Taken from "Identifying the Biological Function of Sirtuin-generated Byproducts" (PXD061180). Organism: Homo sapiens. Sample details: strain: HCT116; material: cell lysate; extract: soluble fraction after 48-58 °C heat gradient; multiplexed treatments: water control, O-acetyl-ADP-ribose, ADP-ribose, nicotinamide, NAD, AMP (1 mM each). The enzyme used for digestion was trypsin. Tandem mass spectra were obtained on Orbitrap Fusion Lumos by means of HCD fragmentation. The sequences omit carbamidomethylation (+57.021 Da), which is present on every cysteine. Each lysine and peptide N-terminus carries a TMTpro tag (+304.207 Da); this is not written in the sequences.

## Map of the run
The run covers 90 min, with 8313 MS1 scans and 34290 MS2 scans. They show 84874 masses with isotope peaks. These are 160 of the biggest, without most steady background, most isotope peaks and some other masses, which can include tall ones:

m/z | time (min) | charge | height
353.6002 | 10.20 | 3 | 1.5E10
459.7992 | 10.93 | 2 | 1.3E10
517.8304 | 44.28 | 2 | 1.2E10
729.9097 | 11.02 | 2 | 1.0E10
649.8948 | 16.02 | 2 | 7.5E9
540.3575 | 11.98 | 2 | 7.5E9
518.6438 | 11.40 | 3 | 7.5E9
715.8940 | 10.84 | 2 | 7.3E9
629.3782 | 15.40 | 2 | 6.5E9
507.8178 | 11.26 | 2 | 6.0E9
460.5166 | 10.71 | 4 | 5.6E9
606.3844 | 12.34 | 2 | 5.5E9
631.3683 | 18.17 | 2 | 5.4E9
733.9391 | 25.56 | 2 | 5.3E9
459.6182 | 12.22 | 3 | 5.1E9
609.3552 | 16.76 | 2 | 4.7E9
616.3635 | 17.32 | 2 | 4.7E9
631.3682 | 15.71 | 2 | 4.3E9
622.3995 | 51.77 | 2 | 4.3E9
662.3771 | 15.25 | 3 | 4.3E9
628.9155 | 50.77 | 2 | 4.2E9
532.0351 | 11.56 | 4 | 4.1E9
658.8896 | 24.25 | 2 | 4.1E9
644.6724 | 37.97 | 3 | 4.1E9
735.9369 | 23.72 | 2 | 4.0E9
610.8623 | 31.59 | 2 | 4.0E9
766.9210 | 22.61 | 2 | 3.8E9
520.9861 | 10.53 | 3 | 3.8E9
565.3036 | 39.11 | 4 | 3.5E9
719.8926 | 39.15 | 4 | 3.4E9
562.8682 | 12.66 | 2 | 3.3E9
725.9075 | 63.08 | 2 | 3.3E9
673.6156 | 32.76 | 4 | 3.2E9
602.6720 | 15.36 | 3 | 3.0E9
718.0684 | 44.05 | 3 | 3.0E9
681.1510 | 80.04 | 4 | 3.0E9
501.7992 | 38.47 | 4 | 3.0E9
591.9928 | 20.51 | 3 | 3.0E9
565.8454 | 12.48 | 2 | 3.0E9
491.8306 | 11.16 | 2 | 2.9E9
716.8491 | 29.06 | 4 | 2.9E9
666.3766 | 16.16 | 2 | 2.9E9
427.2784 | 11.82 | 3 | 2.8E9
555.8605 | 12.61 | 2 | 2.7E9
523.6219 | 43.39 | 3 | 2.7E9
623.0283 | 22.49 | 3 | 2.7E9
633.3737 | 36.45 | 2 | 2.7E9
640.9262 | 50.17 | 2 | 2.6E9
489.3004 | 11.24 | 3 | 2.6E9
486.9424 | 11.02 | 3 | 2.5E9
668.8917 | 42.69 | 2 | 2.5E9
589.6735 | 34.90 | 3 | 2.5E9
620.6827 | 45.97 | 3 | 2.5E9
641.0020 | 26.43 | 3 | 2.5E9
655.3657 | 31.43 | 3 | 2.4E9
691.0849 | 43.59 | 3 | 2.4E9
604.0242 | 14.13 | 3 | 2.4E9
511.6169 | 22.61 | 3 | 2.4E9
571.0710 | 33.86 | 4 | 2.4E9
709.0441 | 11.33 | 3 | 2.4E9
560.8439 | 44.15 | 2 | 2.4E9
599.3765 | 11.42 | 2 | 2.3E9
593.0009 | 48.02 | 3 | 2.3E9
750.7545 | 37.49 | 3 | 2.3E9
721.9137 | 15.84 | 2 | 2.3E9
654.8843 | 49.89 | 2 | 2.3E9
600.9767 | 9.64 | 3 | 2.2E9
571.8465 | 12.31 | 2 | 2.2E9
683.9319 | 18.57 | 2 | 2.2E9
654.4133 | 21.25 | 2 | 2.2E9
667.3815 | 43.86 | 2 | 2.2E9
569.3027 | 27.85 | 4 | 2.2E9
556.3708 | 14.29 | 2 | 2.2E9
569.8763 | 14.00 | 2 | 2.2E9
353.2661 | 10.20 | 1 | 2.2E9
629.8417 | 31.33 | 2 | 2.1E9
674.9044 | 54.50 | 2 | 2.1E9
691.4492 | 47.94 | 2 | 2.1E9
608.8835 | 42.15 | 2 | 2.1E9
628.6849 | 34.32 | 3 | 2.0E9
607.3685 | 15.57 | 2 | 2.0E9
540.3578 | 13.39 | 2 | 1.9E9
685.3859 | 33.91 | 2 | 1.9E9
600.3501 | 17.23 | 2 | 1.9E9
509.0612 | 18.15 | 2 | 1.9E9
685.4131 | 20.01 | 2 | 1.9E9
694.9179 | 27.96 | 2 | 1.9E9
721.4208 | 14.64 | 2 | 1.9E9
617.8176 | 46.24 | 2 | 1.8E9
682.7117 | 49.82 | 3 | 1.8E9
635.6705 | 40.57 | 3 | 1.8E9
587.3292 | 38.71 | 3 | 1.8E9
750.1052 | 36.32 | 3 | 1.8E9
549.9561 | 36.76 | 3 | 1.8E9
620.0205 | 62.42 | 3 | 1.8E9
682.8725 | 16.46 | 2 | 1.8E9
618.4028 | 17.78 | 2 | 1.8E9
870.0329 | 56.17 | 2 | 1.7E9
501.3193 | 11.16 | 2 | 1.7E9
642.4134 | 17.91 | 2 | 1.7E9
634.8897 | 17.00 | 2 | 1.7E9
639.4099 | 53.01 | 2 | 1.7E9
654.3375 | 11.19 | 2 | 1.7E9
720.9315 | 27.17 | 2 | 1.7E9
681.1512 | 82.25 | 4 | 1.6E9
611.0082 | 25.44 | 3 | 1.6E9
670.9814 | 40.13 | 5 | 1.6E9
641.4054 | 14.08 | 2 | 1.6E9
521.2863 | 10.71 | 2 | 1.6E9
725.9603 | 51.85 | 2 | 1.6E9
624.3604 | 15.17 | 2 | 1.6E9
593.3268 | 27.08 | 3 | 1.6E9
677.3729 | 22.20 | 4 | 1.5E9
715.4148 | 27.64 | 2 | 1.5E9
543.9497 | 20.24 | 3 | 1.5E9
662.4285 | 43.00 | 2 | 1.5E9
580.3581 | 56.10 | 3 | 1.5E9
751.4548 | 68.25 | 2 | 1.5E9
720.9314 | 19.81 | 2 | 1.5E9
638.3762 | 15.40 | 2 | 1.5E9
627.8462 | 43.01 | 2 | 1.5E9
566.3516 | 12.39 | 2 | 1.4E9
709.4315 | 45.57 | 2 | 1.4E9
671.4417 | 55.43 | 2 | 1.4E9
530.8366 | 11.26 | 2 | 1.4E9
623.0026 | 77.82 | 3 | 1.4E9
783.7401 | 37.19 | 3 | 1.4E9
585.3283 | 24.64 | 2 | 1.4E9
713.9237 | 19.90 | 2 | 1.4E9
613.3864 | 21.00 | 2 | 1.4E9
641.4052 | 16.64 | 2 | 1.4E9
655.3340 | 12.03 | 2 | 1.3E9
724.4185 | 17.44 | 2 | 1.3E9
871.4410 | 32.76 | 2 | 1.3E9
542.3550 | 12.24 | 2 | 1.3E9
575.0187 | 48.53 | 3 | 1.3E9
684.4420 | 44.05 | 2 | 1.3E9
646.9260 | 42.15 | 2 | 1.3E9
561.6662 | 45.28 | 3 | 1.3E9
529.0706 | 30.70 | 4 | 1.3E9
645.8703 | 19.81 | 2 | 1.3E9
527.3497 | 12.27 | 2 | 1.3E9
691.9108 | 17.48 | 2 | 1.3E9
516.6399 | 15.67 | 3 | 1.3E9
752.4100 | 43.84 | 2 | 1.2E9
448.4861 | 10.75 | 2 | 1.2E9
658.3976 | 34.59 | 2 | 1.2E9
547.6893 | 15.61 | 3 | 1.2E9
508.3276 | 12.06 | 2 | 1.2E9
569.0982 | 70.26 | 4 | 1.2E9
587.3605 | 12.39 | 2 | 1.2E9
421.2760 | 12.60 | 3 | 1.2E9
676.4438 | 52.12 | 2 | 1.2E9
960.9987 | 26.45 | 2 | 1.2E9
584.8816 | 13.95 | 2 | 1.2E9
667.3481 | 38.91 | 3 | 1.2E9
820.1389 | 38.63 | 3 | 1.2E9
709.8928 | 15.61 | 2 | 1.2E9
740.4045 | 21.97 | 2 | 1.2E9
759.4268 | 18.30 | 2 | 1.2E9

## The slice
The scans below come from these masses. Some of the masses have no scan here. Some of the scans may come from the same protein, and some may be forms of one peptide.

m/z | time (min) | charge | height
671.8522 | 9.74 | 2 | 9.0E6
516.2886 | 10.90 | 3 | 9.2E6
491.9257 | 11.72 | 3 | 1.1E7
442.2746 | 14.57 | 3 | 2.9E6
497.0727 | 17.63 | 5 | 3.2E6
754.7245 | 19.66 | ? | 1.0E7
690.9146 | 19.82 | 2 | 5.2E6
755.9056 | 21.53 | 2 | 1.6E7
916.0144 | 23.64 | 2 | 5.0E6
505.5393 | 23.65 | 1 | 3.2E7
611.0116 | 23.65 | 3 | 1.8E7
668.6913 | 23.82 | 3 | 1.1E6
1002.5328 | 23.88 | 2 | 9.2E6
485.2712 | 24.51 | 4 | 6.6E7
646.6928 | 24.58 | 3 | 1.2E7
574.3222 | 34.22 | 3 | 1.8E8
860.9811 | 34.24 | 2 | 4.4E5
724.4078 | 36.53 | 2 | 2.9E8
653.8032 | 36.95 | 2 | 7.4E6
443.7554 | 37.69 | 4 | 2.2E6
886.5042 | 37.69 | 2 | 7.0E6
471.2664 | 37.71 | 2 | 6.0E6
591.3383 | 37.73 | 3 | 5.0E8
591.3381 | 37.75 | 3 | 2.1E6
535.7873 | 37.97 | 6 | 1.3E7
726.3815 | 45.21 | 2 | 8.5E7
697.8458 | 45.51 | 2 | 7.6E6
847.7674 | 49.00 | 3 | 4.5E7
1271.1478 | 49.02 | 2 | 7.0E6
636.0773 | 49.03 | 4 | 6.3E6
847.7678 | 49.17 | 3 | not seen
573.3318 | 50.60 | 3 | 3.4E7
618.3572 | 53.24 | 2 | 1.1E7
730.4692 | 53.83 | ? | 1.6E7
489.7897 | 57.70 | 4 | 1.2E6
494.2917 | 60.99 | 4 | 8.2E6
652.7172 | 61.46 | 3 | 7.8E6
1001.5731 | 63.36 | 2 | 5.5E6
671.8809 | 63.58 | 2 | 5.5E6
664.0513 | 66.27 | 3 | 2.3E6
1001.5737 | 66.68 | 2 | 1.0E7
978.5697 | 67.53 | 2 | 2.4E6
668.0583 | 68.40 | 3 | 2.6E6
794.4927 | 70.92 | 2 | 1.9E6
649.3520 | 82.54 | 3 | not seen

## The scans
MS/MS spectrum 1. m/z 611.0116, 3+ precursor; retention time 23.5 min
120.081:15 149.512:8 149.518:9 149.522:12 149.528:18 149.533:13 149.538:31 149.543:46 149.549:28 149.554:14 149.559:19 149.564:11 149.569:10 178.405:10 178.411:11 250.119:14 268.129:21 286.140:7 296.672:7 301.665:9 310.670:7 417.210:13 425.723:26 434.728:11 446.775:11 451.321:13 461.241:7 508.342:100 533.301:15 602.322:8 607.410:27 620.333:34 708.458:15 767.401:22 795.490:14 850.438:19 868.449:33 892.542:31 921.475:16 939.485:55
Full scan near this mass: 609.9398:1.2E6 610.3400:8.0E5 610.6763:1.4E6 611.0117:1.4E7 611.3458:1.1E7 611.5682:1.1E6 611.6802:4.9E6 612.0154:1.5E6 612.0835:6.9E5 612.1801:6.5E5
Peak annotations: [(508.34, "y2"), (939.49, "b6"), (620.33, "b3"), (868.45, "b5"), (892.54, "y6"), (607.41, "y3"), (767.40, "b4"), (268.13, "internal PST-H2O"), (850.44, "b5-H2O"), (921.48, "b6-H2O"), (120.08, "imm F"), (533.30, "b2"), (708.46, "y4"), (795.49, "y5"), (417.21, "internal FTAP"), (451.32, "y1"), (446.78, "y6++"), (602.32, "b3-H2O"), (286.14, "internal PST")]
Candidate: NNSFTAPSTVGK (99%)

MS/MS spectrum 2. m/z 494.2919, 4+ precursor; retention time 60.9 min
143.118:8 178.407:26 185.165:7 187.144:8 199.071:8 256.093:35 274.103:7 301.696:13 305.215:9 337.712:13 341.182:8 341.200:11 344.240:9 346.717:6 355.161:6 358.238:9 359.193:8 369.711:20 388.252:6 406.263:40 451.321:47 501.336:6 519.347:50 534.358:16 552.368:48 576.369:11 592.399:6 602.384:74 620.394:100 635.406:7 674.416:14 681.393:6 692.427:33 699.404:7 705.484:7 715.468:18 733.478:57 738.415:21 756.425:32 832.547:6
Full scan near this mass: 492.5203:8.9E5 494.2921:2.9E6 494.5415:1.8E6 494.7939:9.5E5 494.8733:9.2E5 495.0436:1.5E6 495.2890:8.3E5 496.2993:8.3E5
Peak annotations: [(620.39, "b3"), (602.38, "b3-H2O"), (733.48, "b4"), (519.35, "b2"), (552.37, "y2"), (451.32, "y1"), (406.26, "b1"), (256.09, "internal DTG-H2O"), (692.43, "y4-CH4SO"), (756.43, "y4"), (738.42, "y4-H2O"), (369.71, "y4-H2O++"), (715.47, "b4-H2O"), (534.36, "y2-H2O"), (341.20, "y3-H2O++"), (305.22, "tag ion"), (635.41, "y3-CH4SO"), (274.10, "internal DTG"), (705.48, "a4"), (699.40, "y3"), (592.40, "a3"), (681.39, "y3-H2O"), (501.34, "b2-H2O"), (832.55, "b5")]
Candidate: TLTIVDTGIGM(+15.99)TK (50%); alternatively TLTLVDTGIGM(+15.99)TK (50%)
These differ only by I and L, which have the same mass.

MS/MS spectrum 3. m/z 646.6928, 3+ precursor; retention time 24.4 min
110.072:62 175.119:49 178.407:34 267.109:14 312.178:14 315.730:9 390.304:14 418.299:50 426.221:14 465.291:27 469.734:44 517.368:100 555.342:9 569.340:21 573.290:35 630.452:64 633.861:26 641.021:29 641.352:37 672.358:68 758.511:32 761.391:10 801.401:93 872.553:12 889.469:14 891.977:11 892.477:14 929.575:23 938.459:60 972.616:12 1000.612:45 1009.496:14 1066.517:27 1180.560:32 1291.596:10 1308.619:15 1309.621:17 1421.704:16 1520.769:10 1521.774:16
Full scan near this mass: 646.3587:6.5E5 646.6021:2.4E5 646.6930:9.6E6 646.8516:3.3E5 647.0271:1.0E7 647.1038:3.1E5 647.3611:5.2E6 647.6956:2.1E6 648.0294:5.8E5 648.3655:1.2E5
Peak annotations: [(517.37, "b2"), (801.40, "y6"), (672.36, "y5"), (630.45, "b3"), (110.07, "imm H"), (938.46, "y7"), (418.30, "b1"), (175.12, "y1"), (1000.61, "b7"), (469.73, "y7++"), (641.35, "p-NH3+++ isotope"), (573.29, "y4"), (758.51, "b4"), (1180.56, "y10"), (641.02, "p-NH3+++"), (1066.52, "y9"), (633.86, "b9++"), (929.58, "b6"), (569.34, "b8++"), (1309.62, "y11 isotope"), (1521.77, "y13 isotope"), (1421.70, "y12"), (1308.62, "y11"), (1009.50, "y8"), (426.22, "y3"), (312.18, "y2"), (267.11, "internal HE"), (390.30, "a1"), (972.62, "a7"), (872.55, "b5"), (1291.60, "y11-NH3"), (1520.77, "y13")]
Candidate: IVLQNGAHEVFNHR (99%)

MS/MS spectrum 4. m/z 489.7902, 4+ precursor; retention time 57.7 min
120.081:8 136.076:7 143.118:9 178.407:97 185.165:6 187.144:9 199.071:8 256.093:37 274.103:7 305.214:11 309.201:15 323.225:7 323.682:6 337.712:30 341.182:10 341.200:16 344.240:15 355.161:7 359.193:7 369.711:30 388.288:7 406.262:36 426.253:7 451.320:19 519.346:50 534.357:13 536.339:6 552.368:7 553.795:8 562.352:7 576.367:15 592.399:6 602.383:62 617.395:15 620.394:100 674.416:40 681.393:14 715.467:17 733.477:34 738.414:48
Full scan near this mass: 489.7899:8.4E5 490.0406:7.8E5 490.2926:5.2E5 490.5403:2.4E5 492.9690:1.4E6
Peak annotations: [(620.39, "b3"), (602.38, "b3-H2O"), (519.35, "b2"), (738.41, "y4"), (674.42, "y4-CH4SO"), (256.09, "internal DTG-H2O"), (406.26, "b1"), (733.48, "b4"), (337.71, "y4-CH4SO++"), (369.71, "y4++"), (451.32, "y1"), (715.47, "b4-H2O"), (341.20, "y3++"), (309.20, "y3-CH4SO++"), (617.40, "y3-CH4SO"), (681.39, "y3"), (534.36, "y2"), (305.21, "tag ion"), (553.80, "y8-H2O++"), (426.25, "y5++"), (274.10, "internal DTG"), (592.40, "a3")]
Candidate: TLTIVDTGIGM(+15.99)T(-18.01)K (45%); alternatively TLTLVDTGIGM(+15.99)T(-18.01)K (45%)
These differ only by I and L, which have the same mass.

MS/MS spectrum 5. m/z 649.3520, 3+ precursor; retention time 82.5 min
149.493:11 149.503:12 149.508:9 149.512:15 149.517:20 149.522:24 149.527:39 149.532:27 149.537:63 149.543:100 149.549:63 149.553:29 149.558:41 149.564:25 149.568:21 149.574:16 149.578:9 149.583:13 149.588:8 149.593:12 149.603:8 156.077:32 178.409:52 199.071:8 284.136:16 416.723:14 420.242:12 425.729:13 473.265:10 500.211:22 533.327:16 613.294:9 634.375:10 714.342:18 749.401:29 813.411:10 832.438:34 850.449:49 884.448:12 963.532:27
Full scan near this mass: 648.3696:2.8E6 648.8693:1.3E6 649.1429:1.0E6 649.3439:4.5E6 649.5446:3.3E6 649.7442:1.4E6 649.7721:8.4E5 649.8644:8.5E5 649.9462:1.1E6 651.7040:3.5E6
Peak annotations: [(850.45, "b5"), (832.44, "b5-H2O"), (156.08, "y1"), (749.40, "b4"), (963.53, "b6"), (500.21, "y5"), (714.34, "y7"), (284.14, "y3"), (533.33, "b2"), (884.45, "y9"), (420.24, "b1"), (634.38, "b3"), (813.41, "y8"), (613.29, "y6")]
Candidate: DITDTLVAVTISEGAH (99%)

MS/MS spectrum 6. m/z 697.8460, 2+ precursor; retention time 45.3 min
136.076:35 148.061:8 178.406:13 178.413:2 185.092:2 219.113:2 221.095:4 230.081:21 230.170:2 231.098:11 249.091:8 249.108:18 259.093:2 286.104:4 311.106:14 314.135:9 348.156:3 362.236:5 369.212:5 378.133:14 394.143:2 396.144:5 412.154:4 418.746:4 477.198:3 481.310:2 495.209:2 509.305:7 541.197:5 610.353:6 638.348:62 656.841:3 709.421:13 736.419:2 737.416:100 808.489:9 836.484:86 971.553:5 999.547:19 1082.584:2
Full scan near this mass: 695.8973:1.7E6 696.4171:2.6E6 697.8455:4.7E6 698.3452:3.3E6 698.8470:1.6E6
Peak annotations: [(737.42, "b4"), (836.48, "b5"), (638.35, "b3"), (136.08, "imm Y"), (999.55, "b6"), (249.11, "y2"), (311.11, "internal YM(+15.99)"), (378.13, "y3-H2O"), (709.42, "a4"), (231.10, "y2-H2O"), (808.49, "a5"), (148.06, "y1"), (249.09, "internal M(+15.99)T"), (509.31, "b2"), (610.35, "a3"), (541.20, "y4-H2O"), (396.14, "y3"), (971.55, "a6"), (362.24, "b1"), (412.15, "internal YM(+15.99)T"), (221.10, "internal M(+15.99)T-CO"), (481.31, "a2"), (1082.58, "b7-CH4SO"), (495.21, "y4-CH4SO"), (394.14, "internal YM(+15.99)T-H2O")]
Candidate: GFEVVYM(+15.99)TE (99%)

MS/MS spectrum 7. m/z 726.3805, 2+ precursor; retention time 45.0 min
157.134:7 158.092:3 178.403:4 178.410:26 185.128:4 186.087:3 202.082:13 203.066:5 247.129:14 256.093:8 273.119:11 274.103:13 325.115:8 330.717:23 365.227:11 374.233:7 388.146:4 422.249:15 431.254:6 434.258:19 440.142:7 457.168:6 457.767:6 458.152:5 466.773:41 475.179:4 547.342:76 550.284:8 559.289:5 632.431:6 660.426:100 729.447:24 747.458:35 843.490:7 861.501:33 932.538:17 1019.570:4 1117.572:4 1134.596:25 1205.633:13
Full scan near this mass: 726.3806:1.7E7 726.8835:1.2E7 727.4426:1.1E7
Peak annotations: [(660.43, "b3"), (547.34, "b2"), (747.46, "b4"), (861.50, "b5"), (1134.60, "b8"), (729.45, "b4-H2O"), (434.26, "b1"), (932.54, "b6"), (247.13, "y2"), (202.08, "internal SN"), (274.10, "internal ASD"), (1205.63, "b9"), (273.12, "internal SNA"), (256.09, "internal ASD-H2O"), (843.49, "b5-H2O"), (157.13, "internal AL-CO"), (632.43, "a3"), (203.07, "internal SD"), (1019.57, "b7"), (185.13, "internal AL"), (1117.57, "b8-NH3"), (388.15, "internal NASD"), (186.09, "internal NA"), (158.09, "internal NA-CO")]
Candidate: ELISNASDALD (99%)

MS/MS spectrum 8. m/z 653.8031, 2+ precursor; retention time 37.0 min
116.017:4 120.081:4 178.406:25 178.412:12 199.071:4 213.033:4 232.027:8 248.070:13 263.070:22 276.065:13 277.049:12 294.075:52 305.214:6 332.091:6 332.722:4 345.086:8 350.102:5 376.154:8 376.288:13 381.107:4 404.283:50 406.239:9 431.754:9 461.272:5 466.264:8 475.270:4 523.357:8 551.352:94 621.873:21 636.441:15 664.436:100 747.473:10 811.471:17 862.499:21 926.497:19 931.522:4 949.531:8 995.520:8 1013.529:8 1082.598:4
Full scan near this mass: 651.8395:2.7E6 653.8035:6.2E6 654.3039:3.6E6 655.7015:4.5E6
Peak annotations: [(664.44, "b3"), (551.35, "b2"), (294.08, "y2"), (404.28, "b1"), (263.07, "internal M(+15.99)D"), (862.50, "b5-CH4SO"), (926.50, "b5"), (811.47, "b4"), (636.44, "a3"), (248.07, "internal SC"), (276.07, "y2-H2O"), (376.29, "a1"), (747.47, "b4-CH4SO"), (949.53, "b6-CH4SO"), (995.52, "b6-H2O"), (1013.53, "b6"), (523.36, "a2"), (376.15, "internal IM(+15.99)D"), (332.09, "internal M(+15.99)DS-H2O"), (305.21, "tag ion"), (350.10, "internal M(+15.99)DS"), (381.11, "y3"), (120.08, "imm F")]
Candidate: VFIM(+15.99)DSCD (99%)

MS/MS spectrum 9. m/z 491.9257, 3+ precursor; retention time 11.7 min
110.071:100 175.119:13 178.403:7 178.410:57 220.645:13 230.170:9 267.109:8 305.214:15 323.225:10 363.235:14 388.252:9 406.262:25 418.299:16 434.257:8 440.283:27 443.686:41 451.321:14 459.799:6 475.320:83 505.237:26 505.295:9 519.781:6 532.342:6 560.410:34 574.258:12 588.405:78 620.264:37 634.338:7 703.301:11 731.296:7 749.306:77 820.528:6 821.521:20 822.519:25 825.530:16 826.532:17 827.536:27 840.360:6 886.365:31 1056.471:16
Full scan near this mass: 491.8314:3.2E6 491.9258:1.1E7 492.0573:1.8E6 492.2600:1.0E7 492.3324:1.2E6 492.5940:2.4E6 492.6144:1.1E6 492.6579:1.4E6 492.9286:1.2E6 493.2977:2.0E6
Peak annotations: [(110.07, "imm H"), (475.32, "b2"), (588.41, "b3"), (749.31, "y6"), (443.69, "y7++"), (620.26, "y5"), (560.41, "a3"), (886.37, "y7"), (505.24, "y4"), (1056.47, "y9"), (418.30, "b1"), (305.21, "tag ion"), (363.24, "b4++"), (175.12, "y1"), (267.11, "internal HE"), (731.30, "y6-H2O")]
Candidate: LGIHEDS(+27.99)TNR (55%); alternatively LGIHEDST(+27.99)NR (30%)
The peaks do not settle the modification site.

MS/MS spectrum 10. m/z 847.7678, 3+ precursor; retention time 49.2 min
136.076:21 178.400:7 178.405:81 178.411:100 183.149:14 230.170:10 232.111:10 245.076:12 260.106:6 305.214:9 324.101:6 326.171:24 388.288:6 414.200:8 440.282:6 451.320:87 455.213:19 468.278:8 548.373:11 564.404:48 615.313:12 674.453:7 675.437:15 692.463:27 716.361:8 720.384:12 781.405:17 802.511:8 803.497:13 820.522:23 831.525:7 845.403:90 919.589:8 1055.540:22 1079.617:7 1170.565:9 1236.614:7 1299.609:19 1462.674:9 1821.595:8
Peak annotations: [(845.40, "b4"), (451.32, "y1"), (564.40, "y2"), (692.46, "y3"), (326.17, "internal PID"), (820.52, "y4"), (1055.54, "b6"), (136.08, "imm Y"), (1299.61, "b8"), (455.21, "internal EPID"), (781.41, "b4-CH4SO"), (675.44, "y3-NH3"), (803.50, "y4-NH3"), (245.08, "internal DE"), (615.31, "b2"), (232.11, "internal CV-CO"), (1170.57, "b7"), (305.21, "tag ion"), (1462.67, "b9"), (919.59, "y5"), (468.28, "b1"), (716.36, "b3"), (802.51, "y4-H2O"), (1079.62, "y6"), (674.45, "y3-H2O"), (440.28, "a1"), (324.10, "internal YC"), (260.11, "internal CV")]
Candidate: YM(+15.99)TEPIDEYCVQQLK (99%)

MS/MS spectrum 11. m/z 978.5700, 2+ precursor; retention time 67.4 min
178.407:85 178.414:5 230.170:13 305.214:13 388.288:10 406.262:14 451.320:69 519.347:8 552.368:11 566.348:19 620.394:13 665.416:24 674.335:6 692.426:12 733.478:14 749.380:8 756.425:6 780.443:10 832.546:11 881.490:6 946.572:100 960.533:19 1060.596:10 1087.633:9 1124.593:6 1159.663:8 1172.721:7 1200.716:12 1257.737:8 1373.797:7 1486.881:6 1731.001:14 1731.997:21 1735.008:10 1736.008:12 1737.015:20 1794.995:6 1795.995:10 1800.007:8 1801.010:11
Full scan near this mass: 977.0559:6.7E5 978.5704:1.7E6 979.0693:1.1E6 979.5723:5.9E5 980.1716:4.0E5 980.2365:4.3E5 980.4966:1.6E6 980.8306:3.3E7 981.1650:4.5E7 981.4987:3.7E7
Peak annotations: [(946.57, "p-CH4SO++"), (451.32, "y1"), (733.48, "b4"), (406.26, "b1"), (620.39, "b3"), (305.21, "tag ion"), (692.43, "y4-CH4SO"), (1200.72, "b9"), (832.55, "b5"), (552.37, "y2"), (1060.60, "y8-CH4SO"), (1087.63, "b8"), (519.35, "b2"), (1159.66, "y9-CH4SO"), (1257.74, "b10"), (1373.80, "y11-CH4SO"), (1172.72, "a9"), (756.43, "y4"), (1124.59, "y8"), (1486.88, "y12-CH4SO")]
Candidate: TLTIVDT(-18.01)GIGM(+15.99)TK (30%); alternatively TLTIVD(-18.01)TGIGM(+15.99)TK (30%); alternatively TLTLVD(-18.01)TGIGM(+15.99)TK (30%)

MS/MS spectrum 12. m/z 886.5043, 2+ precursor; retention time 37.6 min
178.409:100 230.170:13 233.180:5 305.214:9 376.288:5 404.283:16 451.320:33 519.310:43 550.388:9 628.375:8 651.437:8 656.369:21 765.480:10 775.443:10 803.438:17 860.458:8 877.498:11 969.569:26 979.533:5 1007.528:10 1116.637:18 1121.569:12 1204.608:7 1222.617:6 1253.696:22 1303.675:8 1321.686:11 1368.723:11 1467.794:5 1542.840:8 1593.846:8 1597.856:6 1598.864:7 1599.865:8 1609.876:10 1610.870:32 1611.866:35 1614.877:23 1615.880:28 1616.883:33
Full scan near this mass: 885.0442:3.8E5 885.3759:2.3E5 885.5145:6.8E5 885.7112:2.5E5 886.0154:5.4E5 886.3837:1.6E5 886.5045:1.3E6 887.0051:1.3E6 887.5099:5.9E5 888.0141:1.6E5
Peak annotations: [(519.31, "b2"), (451.32, "y1"), (969.57, "y6"), (1253.70, "y8"), (656.37, "b3"), (1116.64, "y7"), (803.44, "b4"), (404.28, "b1"), (1121.57, "b7"), (1321.69, "b9"), (877.50, "p-H2O++"), (1368.72, "y9"), (1007.53, "b6"), (765.48, "y4"), (775.44, "a4"), (305.21, "tag ion"), (550.39, "y2"), (860.46, "b5"), (1303.68, "b9-H2O"), (628.38, "a3"), (651.44, "y3"), (1204.61, "b8-H2O"), (1222.62, "b8"), (376.29, "a1"), (979.53, "a6")]
Candidate: VDHFGFNTVK (99%)

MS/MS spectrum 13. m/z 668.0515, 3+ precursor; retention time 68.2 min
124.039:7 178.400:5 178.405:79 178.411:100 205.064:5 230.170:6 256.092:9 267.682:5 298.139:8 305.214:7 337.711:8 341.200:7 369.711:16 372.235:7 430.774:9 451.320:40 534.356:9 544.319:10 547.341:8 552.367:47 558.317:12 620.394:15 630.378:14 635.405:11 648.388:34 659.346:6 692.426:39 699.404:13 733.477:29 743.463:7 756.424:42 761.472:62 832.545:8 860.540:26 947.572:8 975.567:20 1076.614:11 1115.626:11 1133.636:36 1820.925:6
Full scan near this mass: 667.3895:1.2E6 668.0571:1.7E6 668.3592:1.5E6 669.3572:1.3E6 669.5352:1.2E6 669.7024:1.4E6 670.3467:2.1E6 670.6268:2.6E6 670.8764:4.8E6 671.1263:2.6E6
Peak annotations: [(761.47, "b4"), (552.37, "y2"), (756.42, "y4"), (451.32, "y1"), (692.43, "y4-CH4SO"), (1133.64, "b8"), (648.39, "b3"), (733.48, "a4"), (860.54, "b5"), (975.57, "b6"), (369.71, "y4-H2O++"), (620.39, "a3"), (630.38, "b3-H2O"), (699.40, "y3"), (635.41, "y3-CH4SO"), (1115.63, "b8-H2O"), (1076.61, "b7"), (534.36, "y2-H2O"), (547.34, "b2"), (832.55, "a5"), (947.57, "a6"), (341.20, "y3-H2O++"), (305.21, "tag ion"), (743.46, "b4-H2O"), (205.06, "internal GM(+15.99)"), (267.68, "y2-H2O++")]
Candidate: T(+27.99)LTIVDTGIGM(+15.99)TK (45%); alternatively T(+27.99)LTLVDTGIGM(+15.99)TK (45%)
These differ only by I and L, which have the same mass.

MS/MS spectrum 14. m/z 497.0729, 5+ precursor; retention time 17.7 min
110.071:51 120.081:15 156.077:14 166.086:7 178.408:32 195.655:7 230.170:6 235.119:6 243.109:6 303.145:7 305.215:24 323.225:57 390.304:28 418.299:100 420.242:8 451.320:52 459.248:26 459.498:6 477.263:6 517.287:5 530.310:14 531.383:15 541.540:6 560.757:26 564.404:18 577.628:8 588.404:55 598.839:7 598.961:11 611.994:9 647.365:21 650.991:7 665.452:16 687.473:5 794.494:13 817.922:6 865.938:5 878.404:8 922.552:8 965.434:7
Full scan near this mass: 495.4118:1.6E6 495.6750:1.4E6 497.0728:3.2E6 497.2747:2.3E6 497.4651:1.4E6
Peak annotations: [(418.30, "b1"), (588.40, "b3"), (451.32, "y1"), (110.07, "imm H"), (390.30, "a1"), (305.22, "tag ion"), (647.37, "y8++"), (564.40, "y2"), (665.45, "y3"), (531.38, "b2"), (530.31, "y6++"), (794.49, "y4"), (598.96, "y12+++"), (922.55, "y5"), (598.84, "y7++"), (650.99, "y14+++"), (817.92, "y11++"), (235.12, "internal HP"), (687.47, "b4")]
Candidate: ILGVCGM(+15.99)HPHHQETLK (99%)

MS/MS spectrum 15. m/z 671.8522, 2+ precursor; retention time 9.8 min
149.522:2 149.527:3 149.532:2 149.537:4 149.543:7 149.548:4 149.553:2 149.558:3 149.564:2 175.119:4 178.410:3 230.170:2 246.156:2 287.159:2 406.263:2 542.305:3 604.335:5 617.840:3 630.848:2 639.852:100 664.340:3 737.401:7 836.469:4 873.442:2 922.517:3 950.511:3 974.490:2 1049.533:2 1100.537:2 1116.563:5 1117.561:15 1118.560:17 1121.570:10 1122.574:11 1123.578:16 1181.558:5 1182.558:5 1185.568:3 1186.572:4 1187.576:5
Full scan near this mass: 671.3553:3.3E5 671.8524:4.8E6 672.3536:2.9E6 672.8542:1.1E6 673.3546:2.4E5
Peak annotations: [(639.85, "p-CH4SO++"), (737.40, "b4"), (836.47, "b5"), (175.12, "y1"), (922.52, "a6"), (542.31, "y5-CH4SO"), (950.51, "b6"), (873.44, "y8-CH4SO"), (406.26, "b1"), (246.16, "y2")]
Candidate: TTTEVNM(+15.99)AR (90%)

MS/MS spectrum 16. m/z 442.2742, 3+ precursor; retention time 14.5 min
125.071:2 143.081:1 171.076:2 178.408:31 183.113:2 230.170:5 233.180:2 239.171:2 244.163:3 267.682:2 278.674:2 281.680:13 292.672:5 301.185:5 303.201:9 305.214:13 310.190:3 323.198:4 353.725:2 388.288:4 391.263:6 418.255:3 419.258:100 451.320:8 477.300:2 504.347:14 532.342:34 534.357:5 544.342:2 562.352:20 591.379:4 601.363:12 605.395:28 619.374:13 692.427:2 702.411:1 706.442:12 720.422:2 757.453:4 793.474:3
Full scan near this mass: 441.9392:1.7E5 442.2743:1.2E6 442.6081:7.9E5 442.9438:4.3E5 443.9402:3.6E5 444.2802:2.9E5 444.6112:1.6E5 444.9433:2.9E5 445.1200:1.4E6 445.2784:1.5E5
Peak annotations: [(419.26, "b1"), (532.34, "b2"), (605.40, "y3"), (504.35, "a2"), (305.21, "tag ion"), (619.37, "b3"), (601.36, "b3-H2O"), (706.44, "y4"), (303.20, "y3++"), (451.32, "y1"), (391.26, "a1"), (534.36, "y2"), (591.38, "a3"), (793.47, "y5"), (267.68, "y2++"), (353.73, "y4++"), (720.42, "b4"), (692.43, "a4"), (702.41, "b4-H2O")]
Candidate: NLSTAT(-18.01)K (90%)

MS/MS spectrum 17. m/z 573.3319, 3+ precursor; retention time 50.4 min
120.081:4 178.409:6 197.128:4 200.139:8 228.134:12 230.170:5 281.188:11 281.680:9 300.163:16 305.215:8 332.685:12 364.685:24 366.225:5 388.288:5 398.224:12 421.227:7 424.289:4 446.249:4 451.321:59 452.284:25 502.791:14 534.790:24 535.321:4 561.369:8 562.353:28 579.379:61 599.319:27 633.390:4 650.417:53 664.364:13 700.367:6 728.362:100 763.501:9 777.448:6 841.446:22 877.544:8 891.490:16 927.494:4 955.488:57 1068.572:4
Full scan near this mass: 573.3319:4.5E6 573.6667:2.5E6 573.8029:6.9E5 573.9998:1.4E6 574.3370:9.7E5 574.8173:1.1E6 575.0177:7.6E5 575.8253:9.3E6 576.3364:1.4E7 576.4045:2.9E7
Peak annotations: [(728.36, "b3"), (579.38, "y2"), (451.32, "y1"), (955.49, "b5"), (650.42, "y3"), (562.35, "y2-NH3"), (599.32, "b2"), (452.28, "b1"), (841.45, "b4"), (891.49, "b5-CH4SO"), (664.36, "b3-CH4SO"), (228.13, "internal LN"), (281.68, "y2-NH3++"), (763.50, "y4"), (877.54, "y5"), (561.37, "y2-H2O"), (305.22, "tag ion"), (200.14, "internal LN-CO"), (700.37, "a3"), (777.45, "b4-CH4SO"), (120.08, "imm F"), (1068.57, "b6"), (535.32, "b2-CH4SO"), (927.49, "a5"), (633.39, "y3-NH3"), (424.29, "a1")]
Candidate: FM(+15.99)ELNLAQK (99%)

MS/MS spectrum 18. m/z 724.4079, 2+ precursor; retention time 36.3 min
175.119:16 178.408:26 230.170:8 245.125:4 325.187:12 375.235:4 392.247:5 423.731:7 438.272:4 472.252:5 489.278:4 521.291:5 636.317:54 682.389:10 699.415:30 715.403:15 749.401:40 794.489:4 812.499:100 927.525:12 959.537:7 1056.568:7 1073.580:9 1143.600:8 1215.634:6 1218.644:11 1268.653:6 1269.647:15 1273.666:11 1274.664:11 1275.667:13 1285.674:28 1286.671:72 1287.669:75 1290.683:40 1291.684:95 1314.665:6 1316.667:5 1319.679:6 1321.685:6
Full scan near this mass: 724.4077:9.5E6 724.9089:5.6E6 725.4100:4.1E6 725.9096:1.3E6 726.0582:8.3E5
Peak annotations: [(812.50, "y7"), (636.32, "b3"), (749.40, "b4"), (699.42, "y6"), (175.12, "y1"), (715.40, "p-H2O++"), (325.19, "internal PLN"), (927.53, "y8"), (682.39, "y6-NH3"), (1073.58, "b7"), (1056.57, "y9"), (959.54, "b6"), (392.25, "b1"), (472.25, "y4-NH3"), (521.29, "b2"), (438.27, "internal LPLN"), (245.13, "y2-NH3"), (375.24, "y3"), (489.28, "y4"), (794.49, "y7-H2O")]
Candidate: SEDLPLNISR (50%); alternatively SEDIPLNLSR (50%)
These differ only by I and L, which have the same mass.

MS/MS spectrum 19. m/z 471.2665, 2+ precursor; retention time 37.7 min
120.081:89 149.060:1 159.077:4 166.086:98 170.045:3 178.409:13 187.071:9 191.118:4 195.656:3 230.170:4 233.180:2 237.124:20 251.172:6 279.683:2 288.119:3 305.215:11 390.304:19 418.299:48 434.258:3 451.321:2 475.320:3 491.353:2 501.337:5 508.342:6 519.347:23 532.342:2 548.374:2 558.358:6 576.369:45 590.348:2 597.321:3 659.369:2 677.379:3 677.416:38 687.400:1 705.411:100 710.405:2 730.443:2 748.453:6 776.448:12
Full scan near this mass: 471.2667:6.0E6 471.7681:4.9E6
Peak annotations: nothing assigned
Candidate: no confident match

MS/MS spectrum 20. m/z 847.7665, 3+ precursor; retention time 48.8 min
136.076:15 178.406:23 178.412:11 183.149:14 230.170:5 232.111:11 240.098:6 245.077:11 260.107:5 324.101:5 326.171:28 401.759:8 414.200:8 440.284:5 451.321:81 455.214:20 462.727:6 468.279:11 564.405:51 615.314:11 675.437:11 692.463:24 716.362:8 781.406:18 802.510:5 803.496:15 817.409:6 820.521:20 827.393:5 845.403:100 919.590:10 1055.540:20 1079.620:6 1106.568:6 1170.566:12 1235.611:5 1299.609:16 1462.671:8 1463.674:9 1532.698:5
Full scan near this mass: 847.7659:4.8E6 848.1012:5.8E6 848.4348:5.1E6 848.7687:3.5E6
Same precursor as scan 10 and at about the same time. Shared peaks include scan 10's b8, b9, y1, y2, y3, y4, y5 and y6.
Peak annotations: [(845.40, "b4"), (451.32, "y1"), (564.41, "y2"), (326.17, "internal PID"), (692.46, "y3"), (820.52, "y4"), (1055.54, "b6"), (455.21, "internal EPID"), (781.41, "b4-CH4SO"), (1299.61, "b8"), (803.50, "y4-NH3"), (136.08, "imm Y"), (1170.57, "b7"), (468.28, "b1"), (232.11, "internal CV-CO"), (675.44, "y3-NH3"), (245.08, "internal DE"), (615.31, "b2"), (919.59, "y5"), (1463.67, "b9 isotope"), (716.36, "b3"), (1462.67, "b9"), (1079.62, "y6"), (817.41, "a4"), (1106.57, "b7-CH4SO"), (802.51, "y4-H2O"), (1235.61, "b8-CH4SO"), (260.11, "internal CV"), (324.10, "internal YC"), (827.39, "b4-H2O"), (440.28, "a1")]
Candidate: YM(+15.99)TEPIDEYCVQQLK (99%)

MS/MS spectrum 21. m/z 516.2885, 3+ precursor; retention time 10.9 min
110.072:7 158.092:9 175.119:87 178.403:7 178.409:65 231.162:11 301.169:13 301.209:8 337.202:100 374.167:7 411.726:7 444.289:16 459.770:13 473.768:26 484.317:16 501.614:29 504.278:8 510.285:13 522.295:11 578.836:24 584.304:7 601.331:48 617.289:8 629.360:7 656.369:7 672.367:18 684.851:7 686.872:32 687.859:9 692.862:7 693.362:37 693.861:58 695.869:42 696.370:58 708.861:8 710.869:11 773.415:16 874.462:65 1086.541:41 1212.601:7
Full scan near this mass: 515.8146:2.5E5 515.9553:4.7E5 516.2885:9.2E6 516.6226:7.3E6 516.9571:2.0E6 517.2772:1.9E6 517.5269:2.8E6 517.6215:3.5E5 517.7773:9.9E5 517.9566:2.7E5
Peak annotations: [(337.20, "b3++"), (175.12, "y1"), (874.46, "y8"), (601.33, "y5"), (1086.54, "y10"), (686.87, "b10++"), (473.77, "b6++"), (578.84, "b8++"), (672.37, "y6"), (773.42, "y7"), (510.29, "p-H2O+++"), (301.17, "y5++"), (231.16, "b1++"), (522.30, "b7++"), (158.09, "y1-NH3"), (504.28, "y4"), (629.36, "b9++"), (584.30, "y5-NH3"), (656.37, "b3-NH3"), (374.17, "y3-NH3")]
Candidate: RPDTTAPLTDR (99%)

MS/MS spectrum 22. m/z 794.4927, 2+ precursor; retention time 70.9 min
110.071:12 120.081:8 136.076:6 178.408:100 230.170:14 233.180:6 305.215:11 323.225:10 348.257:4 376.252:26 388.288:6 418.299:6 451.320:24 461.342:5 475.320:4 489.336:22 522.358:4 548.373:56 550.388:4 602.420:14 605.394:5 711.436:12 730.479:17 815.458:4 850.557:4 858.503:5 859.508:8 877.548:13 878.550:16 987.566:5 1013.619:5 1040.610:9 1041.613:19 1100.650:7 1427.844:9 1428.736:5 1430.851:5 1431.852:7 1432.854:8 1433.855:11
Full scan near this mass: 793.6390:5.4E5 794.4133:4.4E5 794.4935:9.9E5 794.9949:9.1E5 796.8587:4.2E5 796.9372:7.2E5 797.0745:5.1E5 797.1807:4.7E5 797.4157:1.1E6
Peak annotations: [(548.37, "y2"), (376.25, "b1"), (451.32, "y1"), (489.34, "b2"), (730.48, "b4"), (602.42, "b3"), (877.55, "b5"), (711.44, "y3"), (305.22, "tag ion"), (1040.61, "b6"), (120.08, "imm F"), (136.08, "imm Y"), (858.50, "y4"), (461.34, "a2"), (348.26, "a1")]
Candidate: AILQFYPK (99%)

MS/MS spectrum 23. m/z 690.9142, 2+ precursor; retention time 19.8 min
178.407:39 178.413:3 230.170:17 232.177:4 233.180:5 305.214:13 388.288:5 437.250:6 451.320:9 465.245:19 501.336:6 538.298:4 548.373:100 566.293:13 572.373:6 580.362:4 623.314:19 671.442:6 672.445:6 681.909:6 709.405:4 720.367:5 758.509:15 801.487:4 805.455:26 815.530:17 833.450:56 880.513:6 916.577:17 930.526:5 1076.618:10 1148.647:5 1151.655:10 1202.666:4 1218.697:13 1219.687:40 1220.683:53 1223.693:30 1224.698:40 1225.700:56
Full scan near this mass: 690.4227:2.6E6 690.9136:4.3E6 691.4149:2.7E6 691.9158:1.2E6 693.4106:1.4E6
Peak annotations: [(548.37, "y2"), (833.45, "b5"), (805.46, "a5"), (465.25, "b1"), (623.31, "b3"), (916.58, "y6"), (815.53, "y5"), (758.51, "y4"), (305.21, "tag ion"), (566.29, "b2"), (451.32, "y1"), (437.25, "a1"), (681.91, "p-H2O++"), (720.37, "b4"), (538.30, "a2")]
Candidate: CTGPLPK (99%)

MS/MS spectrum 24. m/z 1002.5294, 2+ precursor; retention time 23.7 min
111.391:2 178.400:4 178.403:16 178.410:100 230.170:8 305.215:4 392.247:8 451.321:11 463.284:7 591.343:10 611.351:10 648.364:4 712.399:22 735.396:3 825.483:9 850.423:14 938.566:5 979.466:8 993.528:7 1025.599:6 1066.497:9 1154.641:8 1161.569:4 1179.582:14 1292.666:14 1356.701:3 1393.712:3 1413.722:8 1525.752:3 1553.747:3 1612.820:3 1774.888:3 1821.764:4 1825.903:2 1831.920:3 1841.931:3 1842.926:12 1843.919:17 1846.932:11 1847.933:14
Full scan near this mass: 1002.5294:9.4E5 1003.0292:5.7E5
Peak annotations: [(712.40, "y3"), (1292.67, "b10"), (1179.58, "b9"), (850.42, "b6"), (451.32, "y1"), (611.35, "y2"), (591.34, "b3"), (1066.50, "b8"), (825.48, "y4"), (392.25, "b1"), (1154.64, "y7"), (1413.72, "y10"), (979.47, "b7"), (463.28, "b2"), (993.53, "p-H2O++"), (1025.60, "y6"), (938.57, "y5"), (305.22, "tag ion"), (1161.57, "b9-H2O"), (648.36, "b4"), (735.40, "b5"), (1393.71, "b11"), (1612.82, "y12"), (1553.75, "b12"), (1525.75, "a12"), (1356.70, "y9")]
Candidate: SAQGSDESLITCK (99%)

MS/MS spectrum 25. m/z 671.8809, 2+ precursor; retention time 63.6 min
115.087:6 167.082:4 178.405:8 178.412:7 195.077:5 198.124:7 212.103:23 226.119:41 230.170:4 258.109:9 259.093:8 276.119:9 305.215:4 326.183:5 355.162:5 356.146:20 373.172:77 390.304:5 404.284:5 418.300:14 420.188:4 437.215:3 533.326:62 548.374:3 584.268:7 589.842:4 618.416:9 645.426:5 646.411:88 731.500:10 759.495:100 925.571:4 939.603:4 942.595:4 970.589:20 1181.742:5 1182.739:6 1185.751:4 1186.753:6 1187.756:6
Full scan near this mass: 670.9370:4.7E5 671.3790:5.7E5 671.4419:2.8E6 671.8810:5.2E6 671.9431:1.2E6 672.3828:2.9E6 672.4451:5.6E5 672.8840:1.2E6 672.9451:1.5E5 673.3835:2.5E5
Peak annotations: [(759.50, "b4"), (646.41, "b3"), (373.17, "y3"), (533.33, "b2"), (226.12, "internal PQ"), (212.10, "internal PN"), (356.15, "y3-NH3"), (970.59, "b6"), (418.30, "b1"), (731.50, "a4"), (258.11, "y2-H2O"), (276.12, "y2"), (618.42, "a3"), (259.09, "y2-NH3"), (584.27, "y5"), (198.12, "internal PQ-CO"), (355.16, "y3-H2O"), (390.30, "a1"), (305.22, "tag ion"), (942.60, "a6"), (437.22, "internal PNPQ")]
Candidate: IDIIPNPQE (99%)

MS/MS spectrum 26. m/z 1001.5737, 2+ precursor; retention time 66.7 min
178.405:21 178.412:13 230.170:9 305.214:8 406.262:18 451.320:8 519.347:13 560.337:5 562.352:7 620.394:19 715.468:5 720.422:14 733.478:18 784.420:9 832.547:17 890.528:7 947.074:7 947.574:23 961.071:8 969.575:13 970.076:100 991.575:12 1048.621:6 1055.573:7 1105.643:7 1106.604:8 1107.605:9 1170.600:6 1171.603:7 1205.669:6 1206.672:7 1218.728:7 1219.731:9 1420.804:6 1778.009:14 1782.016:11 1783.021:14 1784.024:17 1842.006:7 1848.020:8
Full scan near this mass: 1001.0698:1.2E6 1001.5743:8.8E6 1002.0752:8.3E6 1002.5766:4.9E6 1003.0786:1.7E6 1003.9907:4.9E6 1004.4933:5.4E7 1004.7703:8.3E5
Peak annotations: [(947.57, "b6"), (620.39, "b3"), (406.26, "b1"), (733.48, "b4"), (832.55, "b5"), (720.42, "y4-CH4SO"), (519.35, "b2"), (969.58, "p-CH4SO++"), (991.58, "y7-CH4SO"), (1219.73, "b9 isotope"), (1107.61, "y8-CH4SO isotope"), (784.42, "y4"), (305.21, "tag ion"), (1106.60, "y8-CH4SO"), (451.32, "y1"), (562.35, "y2-H2O"), (1105.64, "b8"), (890.53, "y6-CH4SO"), (1171.60, "y8 isotope"), (1055.57, "y7"), (1218.73, "b9"), (1206.67, "y9-CH4SO isotope"), (1170.60, "y8"), (1205.67, "y9-CH4SO"), (1048.62, "b7"), (715.47, "b4-H2O")]
Candidate: TLTIVDTGIGM(+15.99)T(+27.99)K (45%); alternatively TLTLVDTGIGM(+15.99)T(+27.99)K (45%)
These differ only by I and L, which have the same mass.

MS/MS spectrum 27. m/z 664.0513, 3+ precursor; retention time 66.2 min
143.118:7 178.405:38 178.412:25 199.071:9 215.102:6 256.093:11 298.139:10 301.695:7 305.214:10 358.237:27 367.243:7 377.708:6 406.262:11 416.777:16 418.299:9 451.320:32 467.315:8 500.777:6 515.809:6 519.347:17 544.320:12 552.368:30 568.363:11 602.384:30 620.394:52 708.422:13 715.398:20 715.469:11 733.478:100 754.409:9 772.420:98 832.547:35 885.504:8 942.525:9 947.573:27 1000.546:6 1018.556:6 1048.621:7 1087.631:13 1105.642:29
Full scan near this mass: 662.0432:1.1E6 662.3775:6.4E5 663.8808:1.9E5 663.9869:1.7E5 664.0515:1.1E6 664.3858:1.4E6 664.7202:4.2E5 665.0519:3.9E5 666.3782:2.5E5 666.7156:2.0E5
Peak annotations: [(733.48, "b4"), (772.42, "y4"), (620.39, "b3"), (832.55, "b5"), (451.32, "y1"), (552.37, "y2"), (602.38, "b3-H2O"), (1105.64, "b8"), (947.57, "b6"), (715.40, "y3"), (519.35, "b2"), (1087.63, "b8-H2O"), (406.26, "b1"), (715.47, "b4-H2O"), (305.21, "tag ion"), (942.53, "y6"), (754.41, "y4-H2O"), (885.50, "y5"), (1048.62, "b7"), (377.71, "y4-H2O++"), (215.10, "internal VD")]
Candidate: TLTIVDTGIGM(+31.99)TK (45%); alternatively TLTLVDTGIGM(+31.99)TK (45%)
These differ only by I and L, which have the same mass.

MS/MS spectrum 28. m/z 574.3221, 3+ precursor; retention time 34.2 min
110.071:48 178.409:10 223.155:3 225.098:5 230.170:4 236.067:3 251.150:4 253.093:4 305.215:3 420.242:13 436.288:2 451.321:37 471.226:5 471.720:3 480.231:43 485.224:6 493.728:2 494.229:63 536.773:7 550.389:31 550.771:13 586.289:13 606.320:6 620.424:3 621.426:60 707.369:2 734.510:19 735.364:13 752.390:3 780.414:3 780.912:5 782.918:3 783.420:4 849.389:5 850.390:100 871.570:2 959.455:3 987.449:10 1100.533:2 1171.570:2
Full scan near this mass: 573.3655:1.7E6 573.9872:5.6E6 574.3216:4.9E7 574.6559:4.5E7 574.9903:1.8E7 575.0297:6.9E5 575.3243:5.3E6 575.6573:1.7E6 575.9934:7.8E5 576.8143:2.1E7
Peak annotations: [(850.39, "b4"), (494.23, "b5++"), (621.43, "y3"), (110.07, "imm H"), (451.32, "y1"), (550.39, "y2"), (734.51, "y4"), (420.24, "b1"), (586.29, "b7++"), (550.77, "b6++"), (735.36, "b3"), (987.45, "b5"), (485.22, "b5-H2O++"), (606.32, "b2"), (225.10, "internal DH-CO"), (253.09, "internal DH"), (251.15, "internal HL"), (305.22, "tag ion"), (959.46, "a5"), (223.16, "internal HL-CO"), (1171.57, "b7"), (1100.53, "b6"), (436.29, "y5++"), (871.57, "y5"), (707.37, "a3")]
Candidate: DWEDHLAVK (99%)

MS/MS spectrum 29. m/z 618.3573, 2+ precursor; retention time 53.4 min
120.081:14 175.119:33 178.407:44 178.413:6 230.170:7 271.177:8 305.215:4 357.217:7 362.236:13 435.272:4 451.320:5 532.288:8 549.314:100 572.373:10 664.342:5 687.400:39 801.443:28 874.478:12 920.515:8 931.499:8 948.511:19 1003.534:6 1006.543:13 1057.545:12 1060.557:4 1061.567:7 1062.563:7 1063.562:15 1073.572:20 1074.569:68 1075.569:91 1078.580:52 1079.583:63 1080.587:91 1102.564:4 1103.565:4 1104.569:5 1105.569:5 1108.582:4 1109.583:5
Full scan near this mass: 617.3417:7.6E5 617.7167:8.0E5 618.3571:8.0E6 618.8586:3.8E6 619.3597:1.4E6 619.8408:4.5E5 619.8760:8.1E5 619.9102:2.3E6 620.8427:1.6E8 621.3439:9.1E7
Peak annotations: [(549.31, "y4"), (687.40, "b4"), (175.12, "y1"), (801.44, "b5"), (948.51, "b6"), (120.08, "imm F"), (362.24, "b1"), (874.48, "y7"), (572.37, "b3"), (271.18, "y2-NH3"), (532.29, "y4-NH3"), (920.52, "a6"), (664.34, "y5"), (305.22, "tag ion"), (435.27, "y3")]
Candidate: GPLDNFLR (99%)

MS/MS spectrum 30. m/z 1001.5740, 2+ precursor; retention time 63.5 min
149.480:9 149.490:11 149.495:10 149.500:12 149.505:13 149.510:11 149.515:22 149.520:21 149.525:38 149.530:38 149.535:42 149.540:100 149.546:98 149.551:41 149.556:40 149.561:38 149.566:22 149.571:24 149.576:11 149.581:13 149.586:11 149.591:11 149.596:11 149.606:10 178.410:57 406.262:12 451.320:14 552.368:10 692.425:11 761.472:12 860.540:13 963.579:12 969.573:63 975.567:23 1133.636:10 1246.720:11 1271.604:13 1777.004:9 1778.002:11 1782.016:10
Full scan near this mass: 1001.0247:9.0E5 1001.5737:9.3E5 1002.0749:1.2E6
Peak annotations: [(969.57, "p-CH4SO++"), (975.57, "b6"), (451.32, "y1"), (860.54, "b5"), (406.26, "b1"), (963.58, "y7-CH4SO"), (761.47, "b4"), (1246.72, "b9"), (692.43, "y4-CH4SO"), (1133.64, "b8"), (552.37, "y2")]
Candidate: TLT(+27.99)IVDTGIGM(+15.99)TK (20%); alternatively TLT(+27.99)LVDTGIGM(+15.99)TK (20%)
These differ only by I and L, which have the same mass.

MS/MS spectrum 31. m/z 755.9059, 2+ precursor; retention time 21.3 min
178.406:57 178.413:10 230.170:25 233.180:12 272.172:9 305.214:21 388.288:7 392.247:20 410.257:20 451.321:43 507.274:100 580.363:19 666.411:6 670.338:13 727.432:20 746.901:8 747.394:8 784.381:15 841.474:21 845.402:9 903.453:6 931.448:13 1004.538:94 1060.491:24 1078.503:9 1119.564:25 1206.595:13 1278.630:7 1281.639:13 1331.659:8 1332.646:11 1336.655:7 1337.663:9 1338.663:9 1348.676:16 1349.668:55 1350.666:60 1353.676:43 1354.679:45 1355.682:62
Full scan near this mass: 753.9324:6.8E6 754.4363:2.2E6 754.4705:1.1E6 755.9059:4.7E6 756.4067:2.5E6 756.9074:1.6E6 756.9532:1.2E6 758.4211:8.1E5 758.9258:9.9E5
Peak annotations: [(451.32, "y1"), (1060.49, "b7"), (305.21, "tag ion"), (392.25, "a1"), (845.40, "b4"), (747.39, "p-NH3++"), (746.90, "p-H2O++"), (666.41, "y4")]
Candidate: DFYDSAGK (55%)

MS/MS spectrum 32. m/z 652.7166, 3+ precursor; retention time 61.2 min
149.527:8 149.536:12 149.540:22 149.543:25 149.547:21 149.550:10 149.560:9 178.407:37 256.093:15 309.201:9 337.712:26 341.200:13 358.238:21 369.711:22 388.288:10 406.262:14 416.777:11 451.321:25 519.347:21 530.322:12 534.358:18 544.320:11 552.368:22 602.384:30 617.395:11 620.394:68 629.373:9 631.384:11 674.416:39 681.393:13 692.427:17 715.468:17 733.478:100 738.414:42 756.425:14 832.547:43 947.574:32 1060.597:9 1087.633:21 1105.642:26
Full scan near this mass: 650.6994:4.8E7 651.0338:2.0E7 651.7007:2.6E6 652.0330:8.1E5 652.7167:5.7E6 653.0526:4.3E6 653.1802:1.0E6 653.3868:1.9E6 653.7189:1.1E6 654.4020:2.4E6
Peak annotations: nothing assigned
Candidate: unassigned

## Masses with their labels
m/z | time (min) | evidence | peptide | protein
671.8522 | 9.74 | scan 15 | TTTEVNM(+15.99)AR | VBP1
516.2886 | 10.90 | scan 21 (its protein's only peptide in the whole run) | RPDTTAPLTDR | COG3 (rests on one peptide)
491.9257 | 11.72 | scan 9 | LGIHEDS(+27.99)TNR (site uncertain) | HSP90AB1
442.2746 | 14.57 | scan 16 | NLSTAT(-18.01)K | VBP1
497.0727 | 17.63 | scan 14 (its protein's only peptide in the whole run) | ILGVCGM(+15.99)HPHHQETLK | CASP2 (rests on one peptide)
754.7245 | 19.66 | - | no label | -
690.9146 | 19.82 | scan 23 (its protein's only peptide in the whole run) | CTGPLPK | SNX9 (rests on one peptide)
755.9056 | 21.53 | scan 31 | DFYDSAGK (uncertain) | PRCP, if the peptide is right
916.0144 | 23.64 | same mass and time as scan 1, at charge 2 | NNSFTAPSTVGK | PARN
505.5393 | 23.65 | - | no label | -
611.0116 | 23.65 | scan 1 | NNSFTAPSTVGK | PARN
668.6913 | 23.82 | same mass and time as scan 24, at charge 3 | SAQGSDESLITCK | HLA-C
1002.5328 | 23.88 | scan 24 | SAQGSDESLITCK | HLA-C
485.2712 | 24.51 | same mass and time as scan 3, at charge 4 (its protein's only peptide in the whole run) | IVLQNGAHEVFNHR | CRYZ (rests on one peptide)
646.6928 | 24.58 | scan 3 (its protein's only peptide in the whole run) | IVLQNGAHEVFNHR | CRYZ (rests on one peptide)
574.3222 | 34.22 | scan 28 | DWEDHLAVK | HSP90AB1 (or a close relative)
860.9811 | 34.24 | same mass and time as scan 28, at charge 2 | DWEDHLAVK | HSP90AB1 (or a close relative)
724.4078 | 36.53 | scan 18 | SEDLPLNISR (I or L uncertain) | HSP90AB1 (or a close relative)
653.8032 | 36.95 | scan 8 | VFIM(+15.99)DSCD | HSP90AB1 (or a close relative)
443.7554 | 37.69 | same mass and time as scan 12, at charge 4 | VDHFGFNTVK | PRCP
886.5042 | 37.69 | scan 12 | VDHFGFNTVK | PRCP
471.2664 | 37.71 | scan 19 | no label | -
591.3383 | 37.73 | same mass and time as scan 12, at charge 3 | VDHFGFNTVK | PRCP
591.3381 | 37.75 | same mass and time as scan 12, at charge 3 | VDHFGFNTVK | PRCP
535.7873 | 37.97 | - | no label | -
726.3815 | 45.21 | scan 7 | ELISNASDALD | HSP90AB1 (or a close relative)
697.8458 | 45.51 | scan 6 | GFEVVYM(+15.99)TE | HSP90AB1 (or a close relative)
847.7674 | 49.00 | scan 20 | YM(+15.99)TEPIDEYCVQQLK | HSP90AB1 (or a close relative)
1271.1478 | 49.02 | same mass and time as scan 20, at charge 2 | YM(+15.99)TEPIDEYCVQQLK | HSP90AB1 (or a close relative)
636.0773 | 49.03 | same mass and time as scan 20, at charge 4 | YM(+15.99)TEPIDEYCVQQLK | HSP90AB1 (or a close relative)
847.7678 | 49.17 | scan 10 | YM(+15.99)TEPIDEYCVQQLK | HSP90AB1 (or a close relative)
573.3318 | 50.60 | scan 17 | FM(+15.99)ELNLAQK | VBP1
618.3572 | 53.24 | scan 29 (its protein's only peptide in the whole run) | GPLDNFLR | CHAF1A (rests on one peptide)
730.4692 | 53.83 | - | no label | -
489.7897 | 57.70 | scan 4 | TLTIVDTGIGM(+15.99)T(-18.01)K (I or L uncertain) | HSP90AB1 (or a close relative)
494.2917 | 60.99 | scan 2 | TLTIVDTGIGM(+15.99)TK (I or L uncertain) | HSP90AB1 (or a close relative)
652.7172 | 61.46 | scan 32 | no label | -
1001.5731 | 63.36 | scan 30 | TLT(+27.99)IVDTGIGM(+15.99)TK (only a guess) | HSP90AB1 (or a close relative), if the peptide is right
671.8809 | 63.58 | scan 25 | IDIIPNPQE | HSP90AB1 (or a close relative)
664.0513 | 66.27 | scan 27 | TLTIVDTGIGM(+31.99)TK (I or L uncertain) | HSP90AB1 (or a close relative)
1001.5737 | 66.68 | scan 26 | TLTIVDTGIGM(+15.99)T(+27.99)K (I or L uncertain) | HSP90AB1 (or a close relative)
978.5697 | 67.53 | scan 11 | TLTIVDT(-18.01)GIGM(+15.99)TK (site uncertain) | HSP90AB1 (or a close relative)
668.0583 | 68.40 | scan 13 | T(+27.99)LTIVDTGIGM(+15.99)TK (I or L uncertain) | HSP90AB1 (or a close relative)
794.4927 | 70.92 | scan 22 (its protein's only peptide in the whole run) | AILQFYPK | ACE (rests on one peptide)
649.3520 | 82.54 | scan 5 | DITDTLVAVTISEGAH | PRCP

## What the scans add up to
- Scans 2, 4, 6, 7, 8, 9, 10, 11, 13, 18, 20, 25, 26, 27 and 28: 9 peptides of Heat shock protein HSP 90-beta (HSP90AB1, P08238). These scans cover residues 42-52, 73-81, 83-95, 311-319, 360-367, 383-392, 439-448 and 507-526 of its 724 residues. 8 of the peptides could also come from a close relative. Scan 30 may belong here too.
- Scans 5 and 12: 2 peptides of Lysosomal Pro-X carboxypeptidase (PRCP, P42785). These scans cover residues 57-66 and 440-455 of its 496 residues. Scan 31 may belong here too.
- Scans 15, 16 and 17: 3 peptides of Prefoldin subunit 3 (VBP1, P61758). These scans cover residues 62-70, 147-153 and 170-178 of its 197 residues.